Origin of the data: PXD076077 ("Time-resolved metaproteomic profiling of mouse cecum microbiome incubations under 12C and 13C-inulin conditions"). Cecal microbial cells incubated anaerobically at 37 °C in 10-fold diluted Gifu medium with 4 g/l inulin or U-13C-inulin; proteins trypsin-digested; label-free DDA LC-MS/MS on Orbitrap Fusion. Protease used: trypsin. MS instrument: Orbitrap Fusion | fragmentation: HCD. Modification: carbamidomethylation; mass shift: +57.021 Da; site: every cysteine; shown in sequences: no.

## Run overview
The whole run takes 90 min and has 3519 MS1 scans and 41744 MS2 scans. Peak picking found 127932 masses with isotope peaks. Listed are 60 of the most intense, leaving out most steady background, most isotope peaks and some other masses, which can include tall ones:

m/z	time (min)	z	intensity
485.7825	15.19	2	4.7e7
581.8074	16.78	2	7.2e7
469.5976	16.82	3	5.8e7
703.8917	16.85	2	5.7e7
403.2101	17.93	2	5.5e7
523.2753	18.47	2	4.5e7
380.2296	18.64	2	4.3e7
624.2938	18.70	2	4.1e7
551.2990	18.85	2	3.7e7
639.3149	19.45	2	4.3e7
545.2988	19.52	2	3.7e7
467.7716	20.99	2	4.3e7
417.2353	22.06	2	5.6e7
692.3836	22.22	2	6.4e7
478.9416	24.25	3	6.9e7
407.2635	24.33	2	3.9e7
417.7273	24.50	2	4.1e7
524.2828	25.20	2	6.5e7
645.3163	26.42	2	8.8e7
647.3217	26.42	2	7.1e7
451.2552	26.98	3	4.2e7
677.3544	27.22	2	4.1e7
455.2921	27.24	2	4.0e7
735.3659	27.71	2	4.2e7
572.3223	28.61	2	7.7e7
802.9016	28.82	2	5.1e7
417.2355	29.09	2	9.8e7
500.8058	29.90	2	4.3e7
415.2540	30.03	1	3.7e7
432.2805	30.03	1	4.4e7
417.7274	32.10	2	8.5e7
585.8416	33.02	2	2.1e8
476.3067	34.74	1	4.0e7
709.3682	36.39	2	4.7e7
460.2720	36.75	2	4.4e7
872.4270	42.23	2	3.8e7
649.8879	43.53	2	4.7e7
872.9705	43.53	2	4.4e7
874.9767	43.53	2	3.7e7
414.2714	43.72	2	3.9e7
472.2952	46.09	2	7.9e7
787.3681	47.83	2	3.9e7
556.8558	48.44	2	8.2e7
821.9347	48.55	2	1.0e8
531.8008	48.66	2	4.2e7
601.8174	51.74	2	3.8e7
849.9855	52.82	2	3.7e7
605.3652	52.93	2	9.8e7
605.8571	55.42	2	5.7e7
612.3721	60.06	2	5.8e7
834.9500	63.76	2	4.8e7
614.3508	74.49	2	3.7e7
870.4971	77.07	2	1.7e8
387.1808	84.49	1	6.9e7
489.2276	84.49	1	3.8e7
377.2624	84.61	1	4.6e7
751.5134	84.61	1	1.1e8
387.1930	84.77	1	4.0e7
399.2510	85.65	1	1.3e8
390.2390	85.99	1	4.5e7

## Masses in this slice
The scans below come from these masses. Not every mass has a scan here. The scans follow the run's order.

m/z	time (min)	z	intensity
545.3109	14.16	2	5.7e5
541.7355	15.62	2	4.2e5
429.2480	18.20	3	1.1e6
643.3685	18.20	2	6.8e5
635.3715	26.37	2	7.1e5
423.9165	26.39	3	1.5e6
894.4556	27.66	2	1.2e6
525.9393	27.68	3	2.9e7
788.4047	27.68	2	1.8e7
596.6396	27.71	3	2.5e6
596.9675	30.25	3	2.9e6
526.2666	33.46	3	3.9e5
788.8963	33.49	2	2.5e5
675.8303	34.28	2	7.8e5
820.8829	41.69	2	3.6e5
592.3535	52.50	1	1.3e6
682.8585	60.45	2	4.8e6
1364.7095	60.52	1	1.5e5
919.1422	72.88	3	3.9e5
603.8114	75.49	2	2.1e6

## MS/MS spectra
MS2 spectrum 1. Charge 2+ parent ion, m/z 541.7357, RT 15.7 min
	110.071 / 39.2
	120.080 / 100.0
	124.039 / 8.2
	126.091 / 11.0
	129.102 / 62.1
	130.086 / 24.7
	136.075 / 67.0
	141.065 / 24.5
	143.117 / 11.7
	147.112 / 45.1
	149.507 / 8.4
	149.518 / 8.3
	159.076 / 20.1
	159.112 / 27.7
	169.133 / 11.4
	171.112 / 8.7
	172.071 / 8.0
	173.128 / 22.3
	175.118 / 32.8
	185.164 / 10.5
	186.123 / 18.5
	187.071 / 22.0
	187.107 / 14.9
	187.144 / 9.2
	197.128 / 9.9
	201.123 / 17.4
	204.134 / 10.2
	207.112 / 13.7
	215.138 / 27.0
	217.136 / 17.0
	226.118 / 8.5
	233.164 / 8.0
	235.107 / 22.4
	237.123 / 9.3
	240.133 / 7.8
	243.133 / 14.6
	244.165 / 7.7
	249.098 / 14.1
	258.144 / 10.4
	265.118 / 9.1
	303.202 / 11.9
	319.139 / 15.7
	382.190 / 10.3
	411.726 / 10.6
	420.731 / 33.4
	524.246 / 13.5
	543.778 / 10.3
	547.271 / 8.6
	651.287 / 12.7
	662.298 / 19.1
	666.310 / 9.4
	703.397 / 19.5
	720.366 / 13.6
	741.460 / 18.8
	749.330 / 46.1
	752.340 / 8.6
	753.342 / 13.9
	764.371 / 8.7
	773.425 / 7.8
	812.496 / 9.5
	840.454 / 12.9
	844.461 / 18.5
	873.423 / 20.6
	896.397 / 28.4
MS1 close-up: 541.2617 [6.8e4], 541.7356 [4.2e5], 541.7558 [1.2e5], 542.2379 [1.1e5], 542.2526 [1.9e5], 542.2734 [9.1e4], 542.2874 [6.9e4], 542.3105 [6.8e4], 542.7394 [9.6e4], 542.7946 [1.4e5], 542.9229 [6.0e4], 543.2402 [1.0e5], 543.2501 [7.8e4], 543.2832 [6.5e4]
Best hit: ADFSDEDGVK [99%]
Ions assigned:
- 120.080: F immonium
- 129.102: y1-18
- 130.086: y1-17
- 147.112: y1
- 159.076: a2
- 187.071: b2
- 303.202: y3
- 547.271: y5
- 662.298: y6
- 749.330: y7
- 896.397: y8

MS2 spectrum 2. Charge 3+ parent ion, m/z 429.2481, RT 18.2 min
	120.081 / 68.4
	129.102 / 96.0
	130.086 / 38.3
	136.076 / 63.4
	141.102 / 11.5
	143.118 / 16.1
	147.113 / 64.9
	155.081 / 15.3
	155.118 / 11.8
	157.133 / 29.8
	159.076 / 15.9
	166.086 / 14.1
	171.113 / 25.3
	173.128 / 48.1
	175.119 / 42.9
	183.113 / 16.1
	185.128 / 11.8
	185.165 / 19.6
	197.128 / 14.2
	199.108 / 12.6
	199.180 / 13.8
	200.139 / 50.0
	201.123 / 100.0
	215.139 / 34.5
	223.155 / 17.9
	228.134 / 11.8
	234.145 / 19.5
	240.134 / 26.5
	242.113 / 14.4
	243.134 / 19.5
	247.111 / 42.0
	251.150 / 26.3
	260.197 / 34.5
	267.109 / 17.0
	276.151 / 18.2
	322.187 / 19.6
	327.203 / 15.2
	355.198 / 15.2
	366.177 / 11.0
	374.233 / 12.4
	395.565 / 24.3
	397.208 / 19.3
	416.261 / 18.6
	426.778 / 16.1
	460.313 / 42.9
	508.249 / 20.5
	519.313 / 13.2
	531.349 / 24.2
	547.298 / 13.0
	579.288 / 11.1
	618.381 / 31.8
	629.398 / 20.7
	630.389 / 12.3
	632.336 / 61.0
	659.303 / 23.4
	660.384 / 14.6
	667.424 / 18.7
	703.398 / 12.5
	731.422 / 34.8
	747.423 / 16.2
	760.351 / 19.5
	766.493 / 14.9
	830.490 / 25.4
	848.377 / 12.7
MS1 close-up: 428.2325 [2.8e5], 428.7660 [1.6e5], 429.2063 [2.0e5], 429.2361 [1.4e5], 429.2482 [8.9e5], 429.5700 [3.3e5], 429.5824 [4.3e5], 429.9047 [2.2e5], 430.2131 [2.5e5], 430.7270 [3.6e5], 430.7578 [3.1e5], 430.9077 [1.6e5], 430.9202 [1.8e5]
Best hit: TPGSIVAIRPM[Oxidation]K [99%]
Ions assigned:
- 129.102: y1-18
- 130.086: y1-17
- 147.113: y1
- 171.113: a2
- 199.108: b2
- 228.134: a3
- 327.203: y3-64
- 395.565: y11^3
- 547.298: y4
- 660.384: y5
- 667.424: y6-64
- 731.422: y6
- 766.493: y7-64
- 830.490: y7

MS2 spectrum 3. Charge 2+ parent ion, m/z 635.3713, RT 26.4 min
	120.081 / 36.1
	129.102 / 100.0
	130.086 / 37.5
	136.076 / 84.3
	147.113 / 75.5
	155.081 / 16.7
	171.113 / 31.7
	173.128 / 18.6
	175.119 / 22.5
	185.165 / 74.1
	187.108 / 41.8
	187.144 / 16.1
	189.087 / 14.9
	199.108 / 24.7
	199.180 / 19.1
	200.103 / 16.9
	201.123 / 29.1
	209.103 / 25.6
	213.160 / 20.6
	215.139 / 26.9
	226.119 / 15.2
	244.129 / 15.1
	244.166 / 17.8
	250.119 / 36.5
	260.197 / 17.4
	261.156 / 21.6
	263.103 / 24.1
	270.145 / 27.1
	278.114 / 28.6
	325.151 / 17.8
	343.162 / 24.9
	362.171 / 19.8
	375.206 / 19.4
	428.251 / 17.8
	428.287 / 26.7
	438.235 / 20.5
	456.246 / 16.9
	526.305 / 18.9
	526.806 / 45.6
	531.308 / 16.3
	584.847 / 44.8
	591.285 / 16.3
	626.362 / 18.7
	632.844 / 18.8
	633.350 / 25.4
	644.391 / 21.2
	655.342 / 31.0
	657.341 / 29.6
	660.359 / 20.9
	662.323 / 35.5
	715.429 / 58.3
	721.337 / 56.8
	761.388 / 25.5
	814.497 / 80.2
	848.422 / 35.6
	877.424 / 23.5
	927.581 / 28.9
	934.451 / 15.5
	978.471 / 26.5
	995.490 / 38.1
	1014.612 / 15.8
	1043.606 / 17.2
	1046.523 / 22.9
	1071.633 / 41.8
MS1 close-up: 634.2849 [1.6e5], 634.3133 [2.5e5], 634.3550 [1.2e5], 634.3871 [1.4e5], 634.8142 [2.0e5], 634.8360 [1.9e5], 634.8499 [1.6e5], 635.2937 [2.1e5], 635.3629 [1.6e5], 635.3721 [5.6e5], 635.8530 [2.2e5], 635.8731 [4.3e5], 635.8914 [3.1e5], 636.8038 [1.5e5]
Relative to scan 2, this peptide measures about 15.99 Da lighter. Recurring here: scan 2's b2 and y1. Moved by the same mass: that scan's y4 to 531.308, y5 to 644.391, y6 to 715.429, y7 to 814.497.
Best hit: TPGSIVAIRPMK [99%]
Ions assigned:
- 129.102: y1-18
- 130.086: y1-17
- 147.113: y1
- 171.113: a2
- 199.108: b2
- 325.151: b4-18
- 343.162: b4
- 375.206: y3
- 428.251: a5
- 438.235: b5-18
- 456.246: b5
- 531.308: y4
- 584.847: y11^2
- 644.391: y5
- 715.429: y6
- 814.497: y7
- 927.581: y8
- 1014.612: y9
- 1071.633: y10

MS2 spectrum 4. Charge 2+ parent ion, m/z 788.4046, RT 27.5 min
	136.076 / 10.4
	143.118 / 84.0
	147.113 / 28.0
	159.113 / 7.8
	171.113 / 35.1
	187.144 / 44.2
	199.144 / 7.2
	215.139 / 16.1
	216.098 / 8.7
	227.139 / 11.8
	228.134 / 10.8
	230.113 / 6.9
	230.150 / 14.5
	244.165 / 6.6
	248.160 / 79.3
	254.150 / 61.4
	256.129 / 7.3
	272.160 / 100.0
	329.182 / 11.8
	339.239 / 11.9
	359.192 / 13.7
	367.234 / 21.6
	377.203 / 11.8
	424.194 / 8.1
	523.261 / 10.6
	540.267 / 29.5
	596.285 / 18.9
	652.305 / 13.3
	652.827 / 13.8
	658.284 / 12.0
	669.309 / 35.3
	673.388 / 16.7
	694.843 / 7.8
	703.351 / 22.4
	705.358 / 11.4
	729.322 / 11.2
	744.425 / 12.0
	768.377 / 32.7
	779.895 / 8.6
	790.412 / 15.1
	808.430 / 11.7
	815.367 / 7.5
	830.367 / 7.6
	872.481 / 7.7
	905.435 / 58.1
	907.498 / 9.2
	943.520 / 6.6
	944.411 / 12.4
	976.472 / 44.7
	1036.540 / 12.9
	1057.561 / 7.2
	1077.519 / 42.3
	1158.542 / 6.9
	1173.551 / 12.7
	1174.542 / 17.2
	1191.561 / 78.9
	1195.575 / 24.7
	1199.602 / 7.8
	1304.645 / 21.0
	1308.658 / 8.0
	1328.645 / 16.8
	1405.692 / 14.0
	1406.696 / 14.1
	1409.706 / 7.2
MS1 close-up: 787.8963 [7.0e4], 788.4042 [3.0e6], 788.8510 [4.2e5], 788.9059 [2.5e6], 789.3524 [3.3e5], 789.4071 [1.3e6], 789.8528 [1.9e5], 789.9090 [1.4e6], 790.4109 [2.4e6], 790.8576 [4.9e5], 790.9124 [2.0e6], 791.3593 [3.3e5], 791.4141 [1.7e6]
Best hit: GITINTAHVEYETK [99%]
Ions assigned:
- 136.076: Y immonium
- 143.118: a2
- 147.113: y1
- 171.113: b2
- 187.144: IT-28 internal
- 215.139: IT internal
- 216.098: NT internal
- 228.134: IN internal
- 230.150: y2-18
- 244.165: a3
- 248.160: y2
- 254.150: b3-18
- 272.160: b3
- 329.182: TIN internal
- 359.192: y3-18
- 367.234: b4-18
- 377.203: y3
- 424.194: NTAH internal
- 540.267: y4
- 596.285: y10^2
- 652.827: y11^2
- 669.309: y5
- 694.843: y12-17^2
- 703.351: y12^2
- 768.377: y6
- 779.895: precursor-17^2
- 808.430: b8
- 905.435: y7
- 907.498: b9
- 976.472: y8
- 1036.540: b10
- 1077.519: y9
- 1173.551: y10-18
- 1174.542: y10-17
- 1191.561: y10
- 1199.602: b11
- 1304.645: y11
- 1328.645: b12
- 1405.692: y12
- 1406.696: y12 isotope

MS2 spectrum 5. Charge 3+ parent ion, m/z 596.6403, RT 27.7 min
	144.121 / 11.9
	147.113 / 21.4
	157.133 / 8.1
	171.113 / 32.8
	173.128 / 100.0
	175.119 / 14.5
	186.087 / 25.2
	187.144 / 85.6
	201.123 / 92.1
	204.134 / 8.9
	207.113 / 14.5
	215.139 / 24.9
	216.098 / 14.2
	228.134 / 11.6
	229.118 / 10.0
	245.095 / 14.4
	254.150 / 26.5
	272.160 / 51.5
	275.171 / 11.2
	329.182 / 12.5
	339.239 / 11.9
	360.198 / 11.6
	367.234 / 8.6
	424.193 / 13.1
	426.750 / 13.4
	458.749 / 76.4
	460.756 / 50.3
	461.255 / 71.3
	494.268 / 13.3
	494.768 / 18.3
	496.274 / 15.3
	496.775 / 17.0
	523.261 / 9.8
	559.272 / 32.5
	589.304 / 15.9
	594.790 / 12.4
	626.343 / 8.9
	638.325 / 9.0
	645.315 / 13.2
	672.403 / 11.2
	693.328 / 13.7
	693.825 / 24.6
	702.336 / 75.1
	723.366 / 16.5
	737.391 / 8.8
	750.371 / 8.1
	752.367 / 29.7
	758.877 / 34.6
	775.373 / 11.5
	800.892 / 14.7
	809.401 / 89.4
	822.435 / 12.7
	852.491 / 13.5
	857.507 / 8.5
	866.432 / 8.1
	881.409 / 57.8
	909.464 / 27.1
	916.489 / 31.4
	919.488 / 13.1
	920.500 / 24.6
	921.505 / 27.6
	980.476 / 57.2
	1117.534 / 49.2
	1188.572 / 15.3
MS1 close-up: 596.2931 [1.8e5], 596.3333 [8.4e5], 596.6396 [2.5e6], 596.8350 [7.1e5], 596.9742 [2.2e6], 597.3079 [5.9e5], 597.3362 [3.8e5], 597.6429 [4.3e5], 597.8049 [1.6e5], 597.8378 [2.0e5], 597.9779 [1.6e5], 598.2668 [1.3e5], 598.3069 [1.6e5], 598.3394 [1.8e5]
Best hit: GITINTAHVEYQTANR [99%]
Ions assigned:
- 171.113: b2
- 175.119: y1
- 186.087: AN internal
- 187.144: IT-28 internal
- 201.123: VE-28 internal
- 215.139: IT internal
- 216.098: NT internal
- 228.134: IN internal
- 229.118: VE internal
- 254.150: b3-18
- 272.160: b3
- 329.182: TIN internal
- 360.198: y3
- 367.234: b4-18
- 424.193: NTAH internal
- 559.272: y9^2
- 589.304: y5
- 594.790: y10^2
- 645.315: y11^2
- 693.328: y12-18^2
- 693.825: y12-17^2
- 702.336: y12^2
- 750.371: b14^2
- 752.367: y6
- 758.877: y13^2
- 800.892: y14-17^2
- 809.401: y14^2
- 881.409: y7
- 980.476: y8
- 1117.534: y9
- 1188.572: y10

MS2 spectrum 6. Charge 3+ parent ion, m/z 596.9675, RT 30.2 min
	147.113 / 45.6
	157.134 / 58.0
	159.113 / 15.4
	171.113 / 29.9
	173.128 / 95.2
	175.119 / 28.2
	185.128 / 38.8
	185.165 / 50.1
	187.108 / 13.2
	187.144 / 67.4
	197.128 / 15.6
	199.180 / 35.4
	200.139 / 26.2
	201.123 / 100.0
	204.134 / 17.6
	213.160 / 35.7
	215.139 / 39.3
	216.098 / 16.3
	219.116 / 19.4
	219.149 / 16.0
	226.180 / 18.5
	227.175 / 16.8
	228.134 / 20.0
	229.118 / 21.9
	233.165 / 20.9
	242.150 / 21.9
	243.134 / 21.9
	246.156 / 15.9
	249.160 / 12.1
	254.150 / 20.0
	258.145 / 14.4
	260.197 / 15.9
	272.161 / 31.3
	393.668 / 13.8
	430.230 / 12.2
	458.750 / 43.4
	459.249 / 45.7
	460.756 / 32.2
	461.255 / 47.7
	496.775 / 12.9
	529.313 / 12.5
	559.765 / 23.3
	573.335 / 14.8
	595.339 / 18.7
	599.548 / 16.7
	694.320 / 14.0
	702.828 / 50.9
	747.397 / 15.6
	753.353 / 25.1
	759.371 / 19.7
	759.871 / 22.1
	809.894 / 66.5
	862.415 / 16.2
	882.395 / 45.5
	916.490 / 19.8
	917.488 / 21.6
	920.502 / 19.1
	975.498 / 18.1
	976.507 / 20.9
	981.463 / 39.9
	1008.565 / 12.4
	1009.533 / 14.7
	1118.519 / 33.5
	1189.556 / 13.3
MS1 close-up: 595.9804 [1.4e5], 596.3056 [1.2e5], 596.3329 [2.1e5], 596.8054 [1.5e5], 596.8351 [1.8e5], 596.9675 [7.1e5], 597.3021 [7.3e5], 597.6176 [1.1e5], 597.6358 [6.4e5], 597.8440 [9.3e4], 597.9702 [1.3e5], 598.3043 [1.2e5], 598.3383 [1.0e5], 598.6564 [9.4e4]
Best hit: GITINTAHVEYETANR [45%] / GITINTAHVEYQTDAR [45%]
More than one sequence is compatible with the scan.
Ions assigned, taking the likeliest candidate:
- 171.113: b2
- 175.119: y1
- 254.150: b3-18
- 272.161: b3
- 430.230: TINT internal
- 559.765: y9^2
- 694.320: y12-17^2
- 702.828: y12^2
- 753.353: y6
- 759.371: y13^2
- 759.871: y13^2 isotope
- 809.894: y14^2
- 882.395: y7
- 981.463: y8
- 1118.519: y9
- 1189.556: y10

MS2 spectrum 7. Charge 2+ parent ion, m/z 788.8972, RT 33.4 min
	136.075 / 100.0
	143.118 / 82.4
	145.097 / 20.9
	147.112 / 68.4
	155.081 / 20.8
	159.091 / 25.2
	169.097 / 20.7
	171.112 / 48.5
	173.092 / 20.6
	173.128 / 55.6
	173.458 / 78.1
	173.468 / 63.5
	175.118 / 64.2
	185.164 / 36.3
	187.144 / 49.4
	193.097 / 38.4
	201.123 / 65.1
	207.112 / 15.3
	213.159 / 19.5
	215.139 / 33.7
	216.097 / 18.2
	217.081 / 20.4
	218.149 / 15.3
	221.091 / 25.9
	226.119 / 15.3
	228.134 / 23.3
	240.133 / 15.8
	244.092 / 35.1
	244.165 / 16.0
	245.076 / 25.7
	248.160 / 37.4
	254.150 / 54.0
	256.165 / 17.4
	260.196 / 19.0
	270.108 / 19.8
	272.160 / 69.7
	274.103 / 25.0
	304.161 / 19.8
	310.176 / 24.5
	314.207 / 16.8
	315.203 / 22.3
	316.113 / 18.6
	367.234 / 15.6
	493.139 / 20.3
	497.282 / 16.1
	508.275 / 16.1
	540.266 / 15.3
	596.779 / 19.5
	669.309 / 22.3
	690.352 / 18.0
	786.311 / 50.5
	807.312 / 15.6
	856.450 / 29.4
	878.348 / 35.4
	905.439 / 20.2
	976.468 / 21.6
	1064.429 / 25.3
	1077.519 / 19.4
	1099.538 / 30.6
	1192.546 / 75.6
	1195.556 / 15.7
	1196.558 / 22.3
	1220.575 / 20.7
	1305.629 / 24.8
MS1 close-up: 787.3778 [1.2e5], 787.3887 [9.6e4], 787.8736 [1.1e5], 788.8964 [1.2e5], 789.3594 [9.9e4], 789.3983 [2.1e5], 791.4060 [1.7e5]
Against scan 4, the neutral mass is about 0.99 Da heavier. Recurring here: that scan's b3, y1, y2, y4, y5, y7, y8 and y9. Shifted by that mass, divided by the ion's charge: scan 4's y10 to 1192.546, y10^2 to 596.779, y11 to 1305.629.
Best hit: GITIN[Deamidated]TAHVEYETK [99%]
Ions assigned:
- 136.075: Y immonium
- 143.118: a2
- 147.112: y1
- 171.112: b2
- 244.165: a3
- 248.160: y2
- 254.150: b3-18
- 272.160: b3
- 367.234: b4-18
- 540.266: y4
- 596.779: y10^2
- 669.309: y5
- 905.439: y7
- 976.468: y8
- 1077.519: y9
- 1192.546: y10
- 1305.629: y11

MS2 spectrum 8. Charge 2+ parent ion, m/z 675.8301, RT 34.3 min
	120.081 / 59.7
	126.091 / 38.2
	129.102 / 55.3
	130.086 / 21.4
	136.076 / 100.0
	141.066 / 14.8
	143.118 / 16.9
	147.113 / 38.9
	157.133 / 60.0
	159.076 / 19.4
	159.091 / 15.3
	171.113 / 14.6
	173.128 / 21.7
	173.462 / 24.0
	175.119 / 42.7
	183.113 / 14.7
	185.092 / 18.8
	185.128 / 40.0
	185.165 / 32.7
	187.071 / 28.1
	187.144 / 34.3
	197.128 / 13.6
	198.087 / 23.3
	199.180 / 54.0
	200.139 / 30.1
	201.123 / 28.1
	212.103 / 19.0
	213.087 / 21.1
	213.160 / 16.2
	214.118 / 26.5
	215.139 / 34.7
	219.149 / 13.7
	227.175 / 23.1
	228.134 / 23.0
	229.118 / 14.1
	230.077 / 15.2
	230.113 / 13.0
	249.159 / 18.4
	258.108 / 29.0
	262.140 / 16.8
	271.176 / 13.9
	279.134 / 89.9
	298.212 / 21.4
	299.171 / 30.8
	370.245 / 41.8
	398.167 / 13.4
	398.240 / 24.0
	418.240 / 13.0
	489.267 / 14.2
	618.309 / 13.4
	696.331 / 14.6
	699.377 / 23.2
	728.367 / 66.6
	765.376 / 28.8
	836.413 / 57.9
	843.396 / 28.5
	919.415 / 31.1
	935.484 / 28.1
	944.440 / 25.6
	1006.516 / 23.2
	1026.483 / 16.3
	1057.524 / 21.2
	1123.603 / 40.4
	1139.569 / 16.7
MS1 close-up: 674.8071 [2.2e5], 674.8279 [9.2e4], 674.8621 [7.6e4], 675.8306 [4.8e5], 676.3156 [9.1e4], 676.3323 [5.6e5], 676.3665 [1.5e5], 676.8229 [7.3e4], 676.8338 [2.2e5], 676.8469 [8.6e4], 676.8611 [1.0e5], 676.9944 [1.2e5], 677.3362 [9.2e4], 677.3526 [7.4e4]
Best hit: GTGEAVAFENIDK [99%]
Ions assigned:
- 120.081: F immonium
- 129.102: y1-18
- 130.086: y1-17
- 141.066: b2-18
- 147.113: y1
- 159.076: b2
- 198.087: b3-18
- 258.108: GEA internal
- 262.140: y2
- 398.167: b5-18
- 489.267: y4
- 618.309: y5
- 765.376: y6
- 836.413: y7
- 935.484: y8
- 1006.516: y9

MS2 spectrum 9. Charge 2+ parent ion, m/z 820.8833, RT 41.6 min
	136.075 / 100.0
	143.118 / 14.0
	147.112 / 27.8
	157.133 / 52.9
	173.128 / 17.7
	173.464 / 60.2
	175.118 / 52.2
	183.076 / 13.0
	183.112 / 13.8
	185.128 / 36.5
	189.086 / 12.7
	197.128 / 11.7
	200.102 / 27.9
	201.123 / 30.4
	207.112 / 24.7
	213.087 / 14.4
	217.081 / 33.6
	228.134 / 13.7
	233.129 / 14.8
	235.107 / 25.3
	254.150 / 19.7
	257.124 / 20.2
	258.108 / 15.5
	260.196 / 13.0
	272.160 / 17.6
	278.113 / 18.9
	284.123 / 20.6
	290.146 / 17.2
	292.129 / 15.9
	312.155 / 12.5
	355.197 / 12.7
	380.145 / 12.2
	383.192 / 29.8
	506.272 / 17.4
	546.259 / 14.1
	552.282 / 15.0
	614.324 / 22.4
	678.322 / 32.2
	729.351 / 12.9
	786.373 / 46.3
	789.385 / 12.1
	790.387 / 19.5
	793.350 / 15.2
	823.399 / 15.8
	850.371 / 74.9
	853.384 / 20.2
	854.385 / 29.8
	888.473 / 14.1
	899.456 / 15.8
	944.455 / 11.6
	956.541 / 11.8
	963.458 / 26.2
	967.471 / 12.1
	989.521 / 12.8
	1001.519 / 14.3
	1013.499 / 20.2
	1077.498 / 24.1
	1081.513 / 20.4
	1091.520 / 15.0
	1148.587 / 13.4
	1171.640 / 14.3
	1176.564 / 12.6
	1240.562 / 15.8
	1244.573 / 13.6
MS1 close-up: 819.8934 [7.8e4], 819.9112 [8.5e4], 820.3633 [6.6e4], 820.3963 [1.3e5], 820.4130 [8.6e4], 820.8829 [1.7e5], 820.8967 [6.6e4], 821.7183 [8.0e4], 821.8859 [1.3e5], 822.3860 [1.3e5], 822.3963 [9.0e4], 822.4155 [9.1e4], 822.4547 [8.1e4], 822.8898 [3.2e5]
Best hit: ALSEYNLGN[Deamidated]GM[Oxidation]ALDR [98%]
Ions assigned:
- 136.075: Y immonium
- 157.133: a2
- 175.118: y1
- 185.128: b2
- 254.150: b3-18
- 272.160: b3
- 290.146: y2
- 380.145: SEY internal
- 383.192: b4-18
- 546.259: b5-18
- 614.324: y6-64
- 729.351: y7-64
- 786.373: y8-64
- 793.350: y7
- 850.371: y8
- 899.456: y9-64
- 1013.499: y10-64
- 1077.498: y10
- 1176.564: y11-64
- 1240.562: y11

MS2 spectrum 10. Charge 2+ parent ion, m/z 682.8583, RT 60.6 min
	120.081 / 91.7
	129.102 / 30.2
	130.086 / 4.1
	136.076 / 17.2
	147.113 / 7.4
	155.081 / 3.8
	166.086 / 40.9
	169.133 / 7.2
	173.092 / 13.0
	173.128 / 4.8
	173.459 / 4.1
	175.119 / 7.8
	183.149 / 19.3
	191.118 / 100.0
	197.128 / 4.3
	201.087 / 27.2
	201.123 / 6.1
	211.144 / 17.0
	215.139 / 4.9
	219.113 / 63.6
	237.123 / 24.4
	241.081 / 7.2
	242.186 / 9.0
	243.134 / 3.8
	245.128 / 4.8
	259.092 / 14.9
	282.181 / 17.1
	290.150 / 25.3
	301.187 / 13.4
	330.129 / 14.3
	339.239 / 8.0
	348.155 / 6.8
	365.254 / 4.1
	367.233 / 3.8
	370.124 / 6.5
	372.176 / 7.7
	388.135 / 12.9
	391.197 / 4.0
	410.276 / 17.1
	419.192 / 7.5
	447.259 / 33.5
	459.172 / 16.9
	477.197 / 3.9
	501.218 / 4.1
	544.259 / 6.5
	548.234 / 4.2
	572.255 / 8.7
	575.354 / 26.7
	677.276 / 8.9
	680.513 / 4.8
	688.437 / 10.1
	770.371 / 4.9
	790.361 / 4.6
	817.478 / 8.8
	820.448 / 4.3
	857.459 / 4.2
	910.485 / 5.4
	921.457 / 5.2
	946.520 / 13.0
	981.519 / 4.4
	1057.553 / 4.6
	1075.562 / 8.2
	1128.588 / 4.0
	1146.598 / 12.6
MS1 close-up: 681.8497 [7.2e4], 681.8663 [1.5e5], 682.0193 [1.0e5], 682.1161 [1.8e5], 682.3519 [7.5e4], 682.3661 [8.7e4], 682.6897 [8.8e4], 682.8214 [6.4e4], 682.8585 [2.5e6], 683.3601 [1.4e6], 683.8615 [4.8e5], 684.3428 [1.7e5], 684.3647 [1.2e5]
Best hit: AFAEEEIKPIAF [99%]
Ions assigned:
- 120.081: F immonium
- 166.086: y1
- 173.092: AE-28 internal
- 183.149: PI-28 internal
- 191.118: a2
- 201.087: AE internal
- 211.144: PI internal
- 215.139: EI-28 internal
- 219.113: b2
- 237.123: y2
- 241.081: EE-18 internal
- 242.186: IK internal
- 243.134: EI internal
- 259.092: EE internal
- 282.181: PIA internal
- 290.150: b3
- 330.129: AEE internal
- 339.239: IKP internal
- 348.155: FAE internal
- 370.124: EEE-18 internal
- 372.176: EEI internal
- 388.135: EEE internal
- 391.197: a4
- 410.276: KPIA internal
- 419.192: b4
- 447.259: y4
- 459.172: AEEE internal
- 477.197: FAEE internal
- 501.218: EEEI internal
- 548.234: b5
- 575.354: y5
- 677.276: b6
- 688.437: y6
- 790.361: b7
- 817.478: y7
- 946.520: y8
- 1057.553: y9-18
- 1075.562: y9
- 1128.588: b10
- 1146.598: y10

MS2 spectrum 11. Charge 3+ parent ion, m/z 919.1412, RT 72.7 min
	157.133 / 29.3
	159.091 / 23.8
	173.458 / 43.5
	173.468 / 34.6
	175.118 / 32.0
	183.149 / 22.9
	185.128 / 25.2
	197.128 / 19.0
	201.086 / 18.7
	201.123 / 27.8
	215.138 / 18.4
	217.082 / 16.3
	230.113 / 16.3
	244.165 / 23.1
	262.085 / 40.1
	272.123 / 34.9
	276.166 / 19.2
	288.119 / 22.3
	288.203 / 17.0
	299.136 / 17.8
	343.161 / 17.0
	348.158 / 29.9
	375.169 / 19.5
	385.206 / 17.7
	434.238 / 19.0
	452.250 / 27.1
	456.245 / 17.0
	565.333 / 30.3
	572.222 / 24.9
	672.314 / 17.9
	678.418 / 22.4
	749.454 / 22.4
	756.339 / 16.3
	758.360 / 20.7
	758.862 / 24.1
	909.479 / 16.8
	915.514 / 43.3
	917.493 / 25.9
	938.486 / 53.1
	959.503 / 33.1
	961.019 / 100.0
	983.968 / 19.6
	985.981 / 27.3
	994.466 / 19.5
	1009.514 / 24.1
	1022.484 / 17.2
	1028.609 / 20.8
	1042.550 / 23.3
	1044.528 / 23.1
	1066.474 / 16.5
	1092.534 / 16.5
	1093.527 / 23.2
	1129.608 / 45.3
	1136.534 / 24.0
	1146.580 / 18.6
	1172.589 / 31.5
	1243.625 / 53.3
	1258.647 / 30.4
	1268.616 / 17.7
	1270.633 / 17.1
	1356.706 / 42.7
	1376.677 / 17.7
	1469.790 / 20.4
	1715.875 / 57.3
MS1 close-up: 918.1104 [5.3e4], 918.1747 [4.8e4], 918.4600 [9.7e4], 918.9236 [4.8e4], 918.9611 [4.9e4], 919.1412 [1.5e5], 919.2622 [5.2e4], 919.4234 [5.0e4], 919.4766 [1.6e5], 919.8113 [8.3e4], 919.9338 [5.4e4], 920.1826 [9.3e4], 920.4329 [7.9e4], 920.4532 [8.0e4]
Best hit: AISEAEAYPGPSLIIAYAPCINHGIK [90%]
Ions assigned:
- 157.133: a2
- 185.128: b2
- 244.165: a3
- 272.123: AEA internal
- 288.119: SEA internal
- 452.250: PGPSL internal
- 565.333: PGPSLI internal
- 672.314: b7
- 938.486: y8
- 961.019: y18^2
- 1009.514: y9
- 1042.550: y19^2
- 1172.589: y10
- 1243.625: y11
- 1268.616: b13-18
- 1356.706: y12
- 1469.790: y13

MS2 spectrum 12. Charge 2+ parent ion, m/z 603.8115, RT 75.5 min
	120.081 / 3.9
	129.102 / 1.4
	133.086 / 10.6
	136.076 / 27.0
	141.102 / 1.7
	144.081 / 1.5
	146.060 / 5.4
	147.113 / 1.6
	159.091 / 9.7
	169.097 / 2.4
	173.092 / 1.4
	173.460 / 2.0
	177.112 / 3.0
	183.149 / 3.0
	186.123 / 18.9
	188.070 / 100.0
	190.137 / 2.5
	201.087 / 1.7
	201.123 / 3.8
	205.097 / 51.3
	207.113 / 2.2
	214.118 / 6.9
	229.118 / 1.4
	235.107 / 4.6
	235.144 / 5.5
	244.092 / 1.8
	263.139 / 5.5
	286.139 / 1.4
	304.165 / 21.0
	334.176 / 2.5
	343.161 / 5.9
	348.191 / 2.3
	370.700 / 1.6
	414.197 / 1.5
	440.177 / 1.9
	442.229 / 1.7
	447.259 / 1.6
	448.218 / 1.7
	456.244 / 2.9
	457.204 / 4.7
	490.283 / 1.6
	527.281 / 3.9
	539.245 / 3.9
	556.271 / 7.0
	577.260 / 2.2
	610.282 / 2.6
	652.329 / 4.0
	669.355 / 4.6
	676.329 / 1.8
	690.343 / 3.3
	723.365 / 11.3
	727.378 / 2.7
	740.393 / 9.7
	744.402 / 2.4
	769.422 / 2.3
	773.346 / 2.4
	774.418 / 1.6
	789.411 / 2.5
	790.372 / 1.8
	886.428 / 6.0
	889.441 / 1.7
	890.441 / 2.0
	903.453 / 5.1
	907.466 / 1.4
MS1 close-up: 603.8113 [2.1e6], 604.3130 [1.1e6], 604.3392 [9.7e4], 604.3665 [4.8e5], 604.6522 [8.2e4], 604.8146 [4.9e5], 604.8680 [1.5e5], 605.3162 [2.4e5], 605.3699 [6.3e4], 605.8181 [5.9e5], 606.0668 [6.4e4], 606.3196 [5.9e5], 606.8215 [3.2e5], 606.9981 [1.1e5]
Best hit: NVGGEVIAYVW [99%]
Ions assigned:
- 136.076: Y immonium
- 159.091: W immonium
- 186.123: a2
- 201.123: EV-28 internal
- 205.097: y1
- 207.113: AY-28 internal
- 214.118: b2
- 229.118: EV internal
- 235.107: AY internal
- 235.144: YV-28 internal
- 244.092: GGE internal
- 263.139: YV internal
- 286.139: GEV internal
- 304.165: y2
- 334.176: AYV internal
- 343.161: VGGE internal
- 348.191: IAY internal
- 440.177: b5-17
- 447.259: VIAY internal
- 457.204: b5
- 539.245: b6-17
- 556.271: b6
- 652.329: b7-17
- 669.355: b7
- 723.365: b8-17
- 740.393: b8
- 886.428: b9-17
- 903.453: b9

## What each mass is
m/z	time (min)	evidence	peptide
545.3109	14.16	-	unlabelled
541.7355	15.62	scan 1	ADFSDEDGVK
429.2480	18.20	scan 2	TPGSIVAIRPM[Oxidation]K
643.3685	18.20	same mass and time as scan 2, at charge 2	TPGSIVAIRPM[Oxidation]K
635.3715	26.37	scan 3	TPGSIVAIRPMK
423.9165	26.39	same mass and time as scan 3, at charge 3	TPGSIVAIRPMK
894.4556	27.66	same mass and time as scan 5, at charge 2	GITINTAHVEYQTANR
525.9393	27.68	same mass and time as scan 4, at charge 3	GITINTAHVEYETK
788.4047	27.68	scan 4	GITINTAHVEYETK
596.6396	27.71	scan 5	GITINTAHVEYQTANR
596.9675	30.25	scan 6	GITINTAHVEYETANR (only a guess)
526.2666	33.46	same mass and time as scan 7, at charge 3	GITIN[Deamidated]TAHVEYETK
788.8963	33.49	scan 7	GITIN[Deamidated]TAHVEYETK
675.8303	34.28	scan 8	GTGEAVAFENIDK
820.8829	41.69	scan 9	ALSEYNLGN[Deamidated]GM[Oxidation]ALDR
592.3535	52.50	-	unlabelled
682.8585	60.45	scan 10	AFAEEEIKPIAF
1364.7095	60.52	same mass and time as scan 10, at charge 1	AFAEEEIKPIAF
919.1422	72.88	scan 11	AISEAEAYPGPSLIIAYAPCINHGIK
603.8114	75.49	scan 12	NVGGEVIAYVW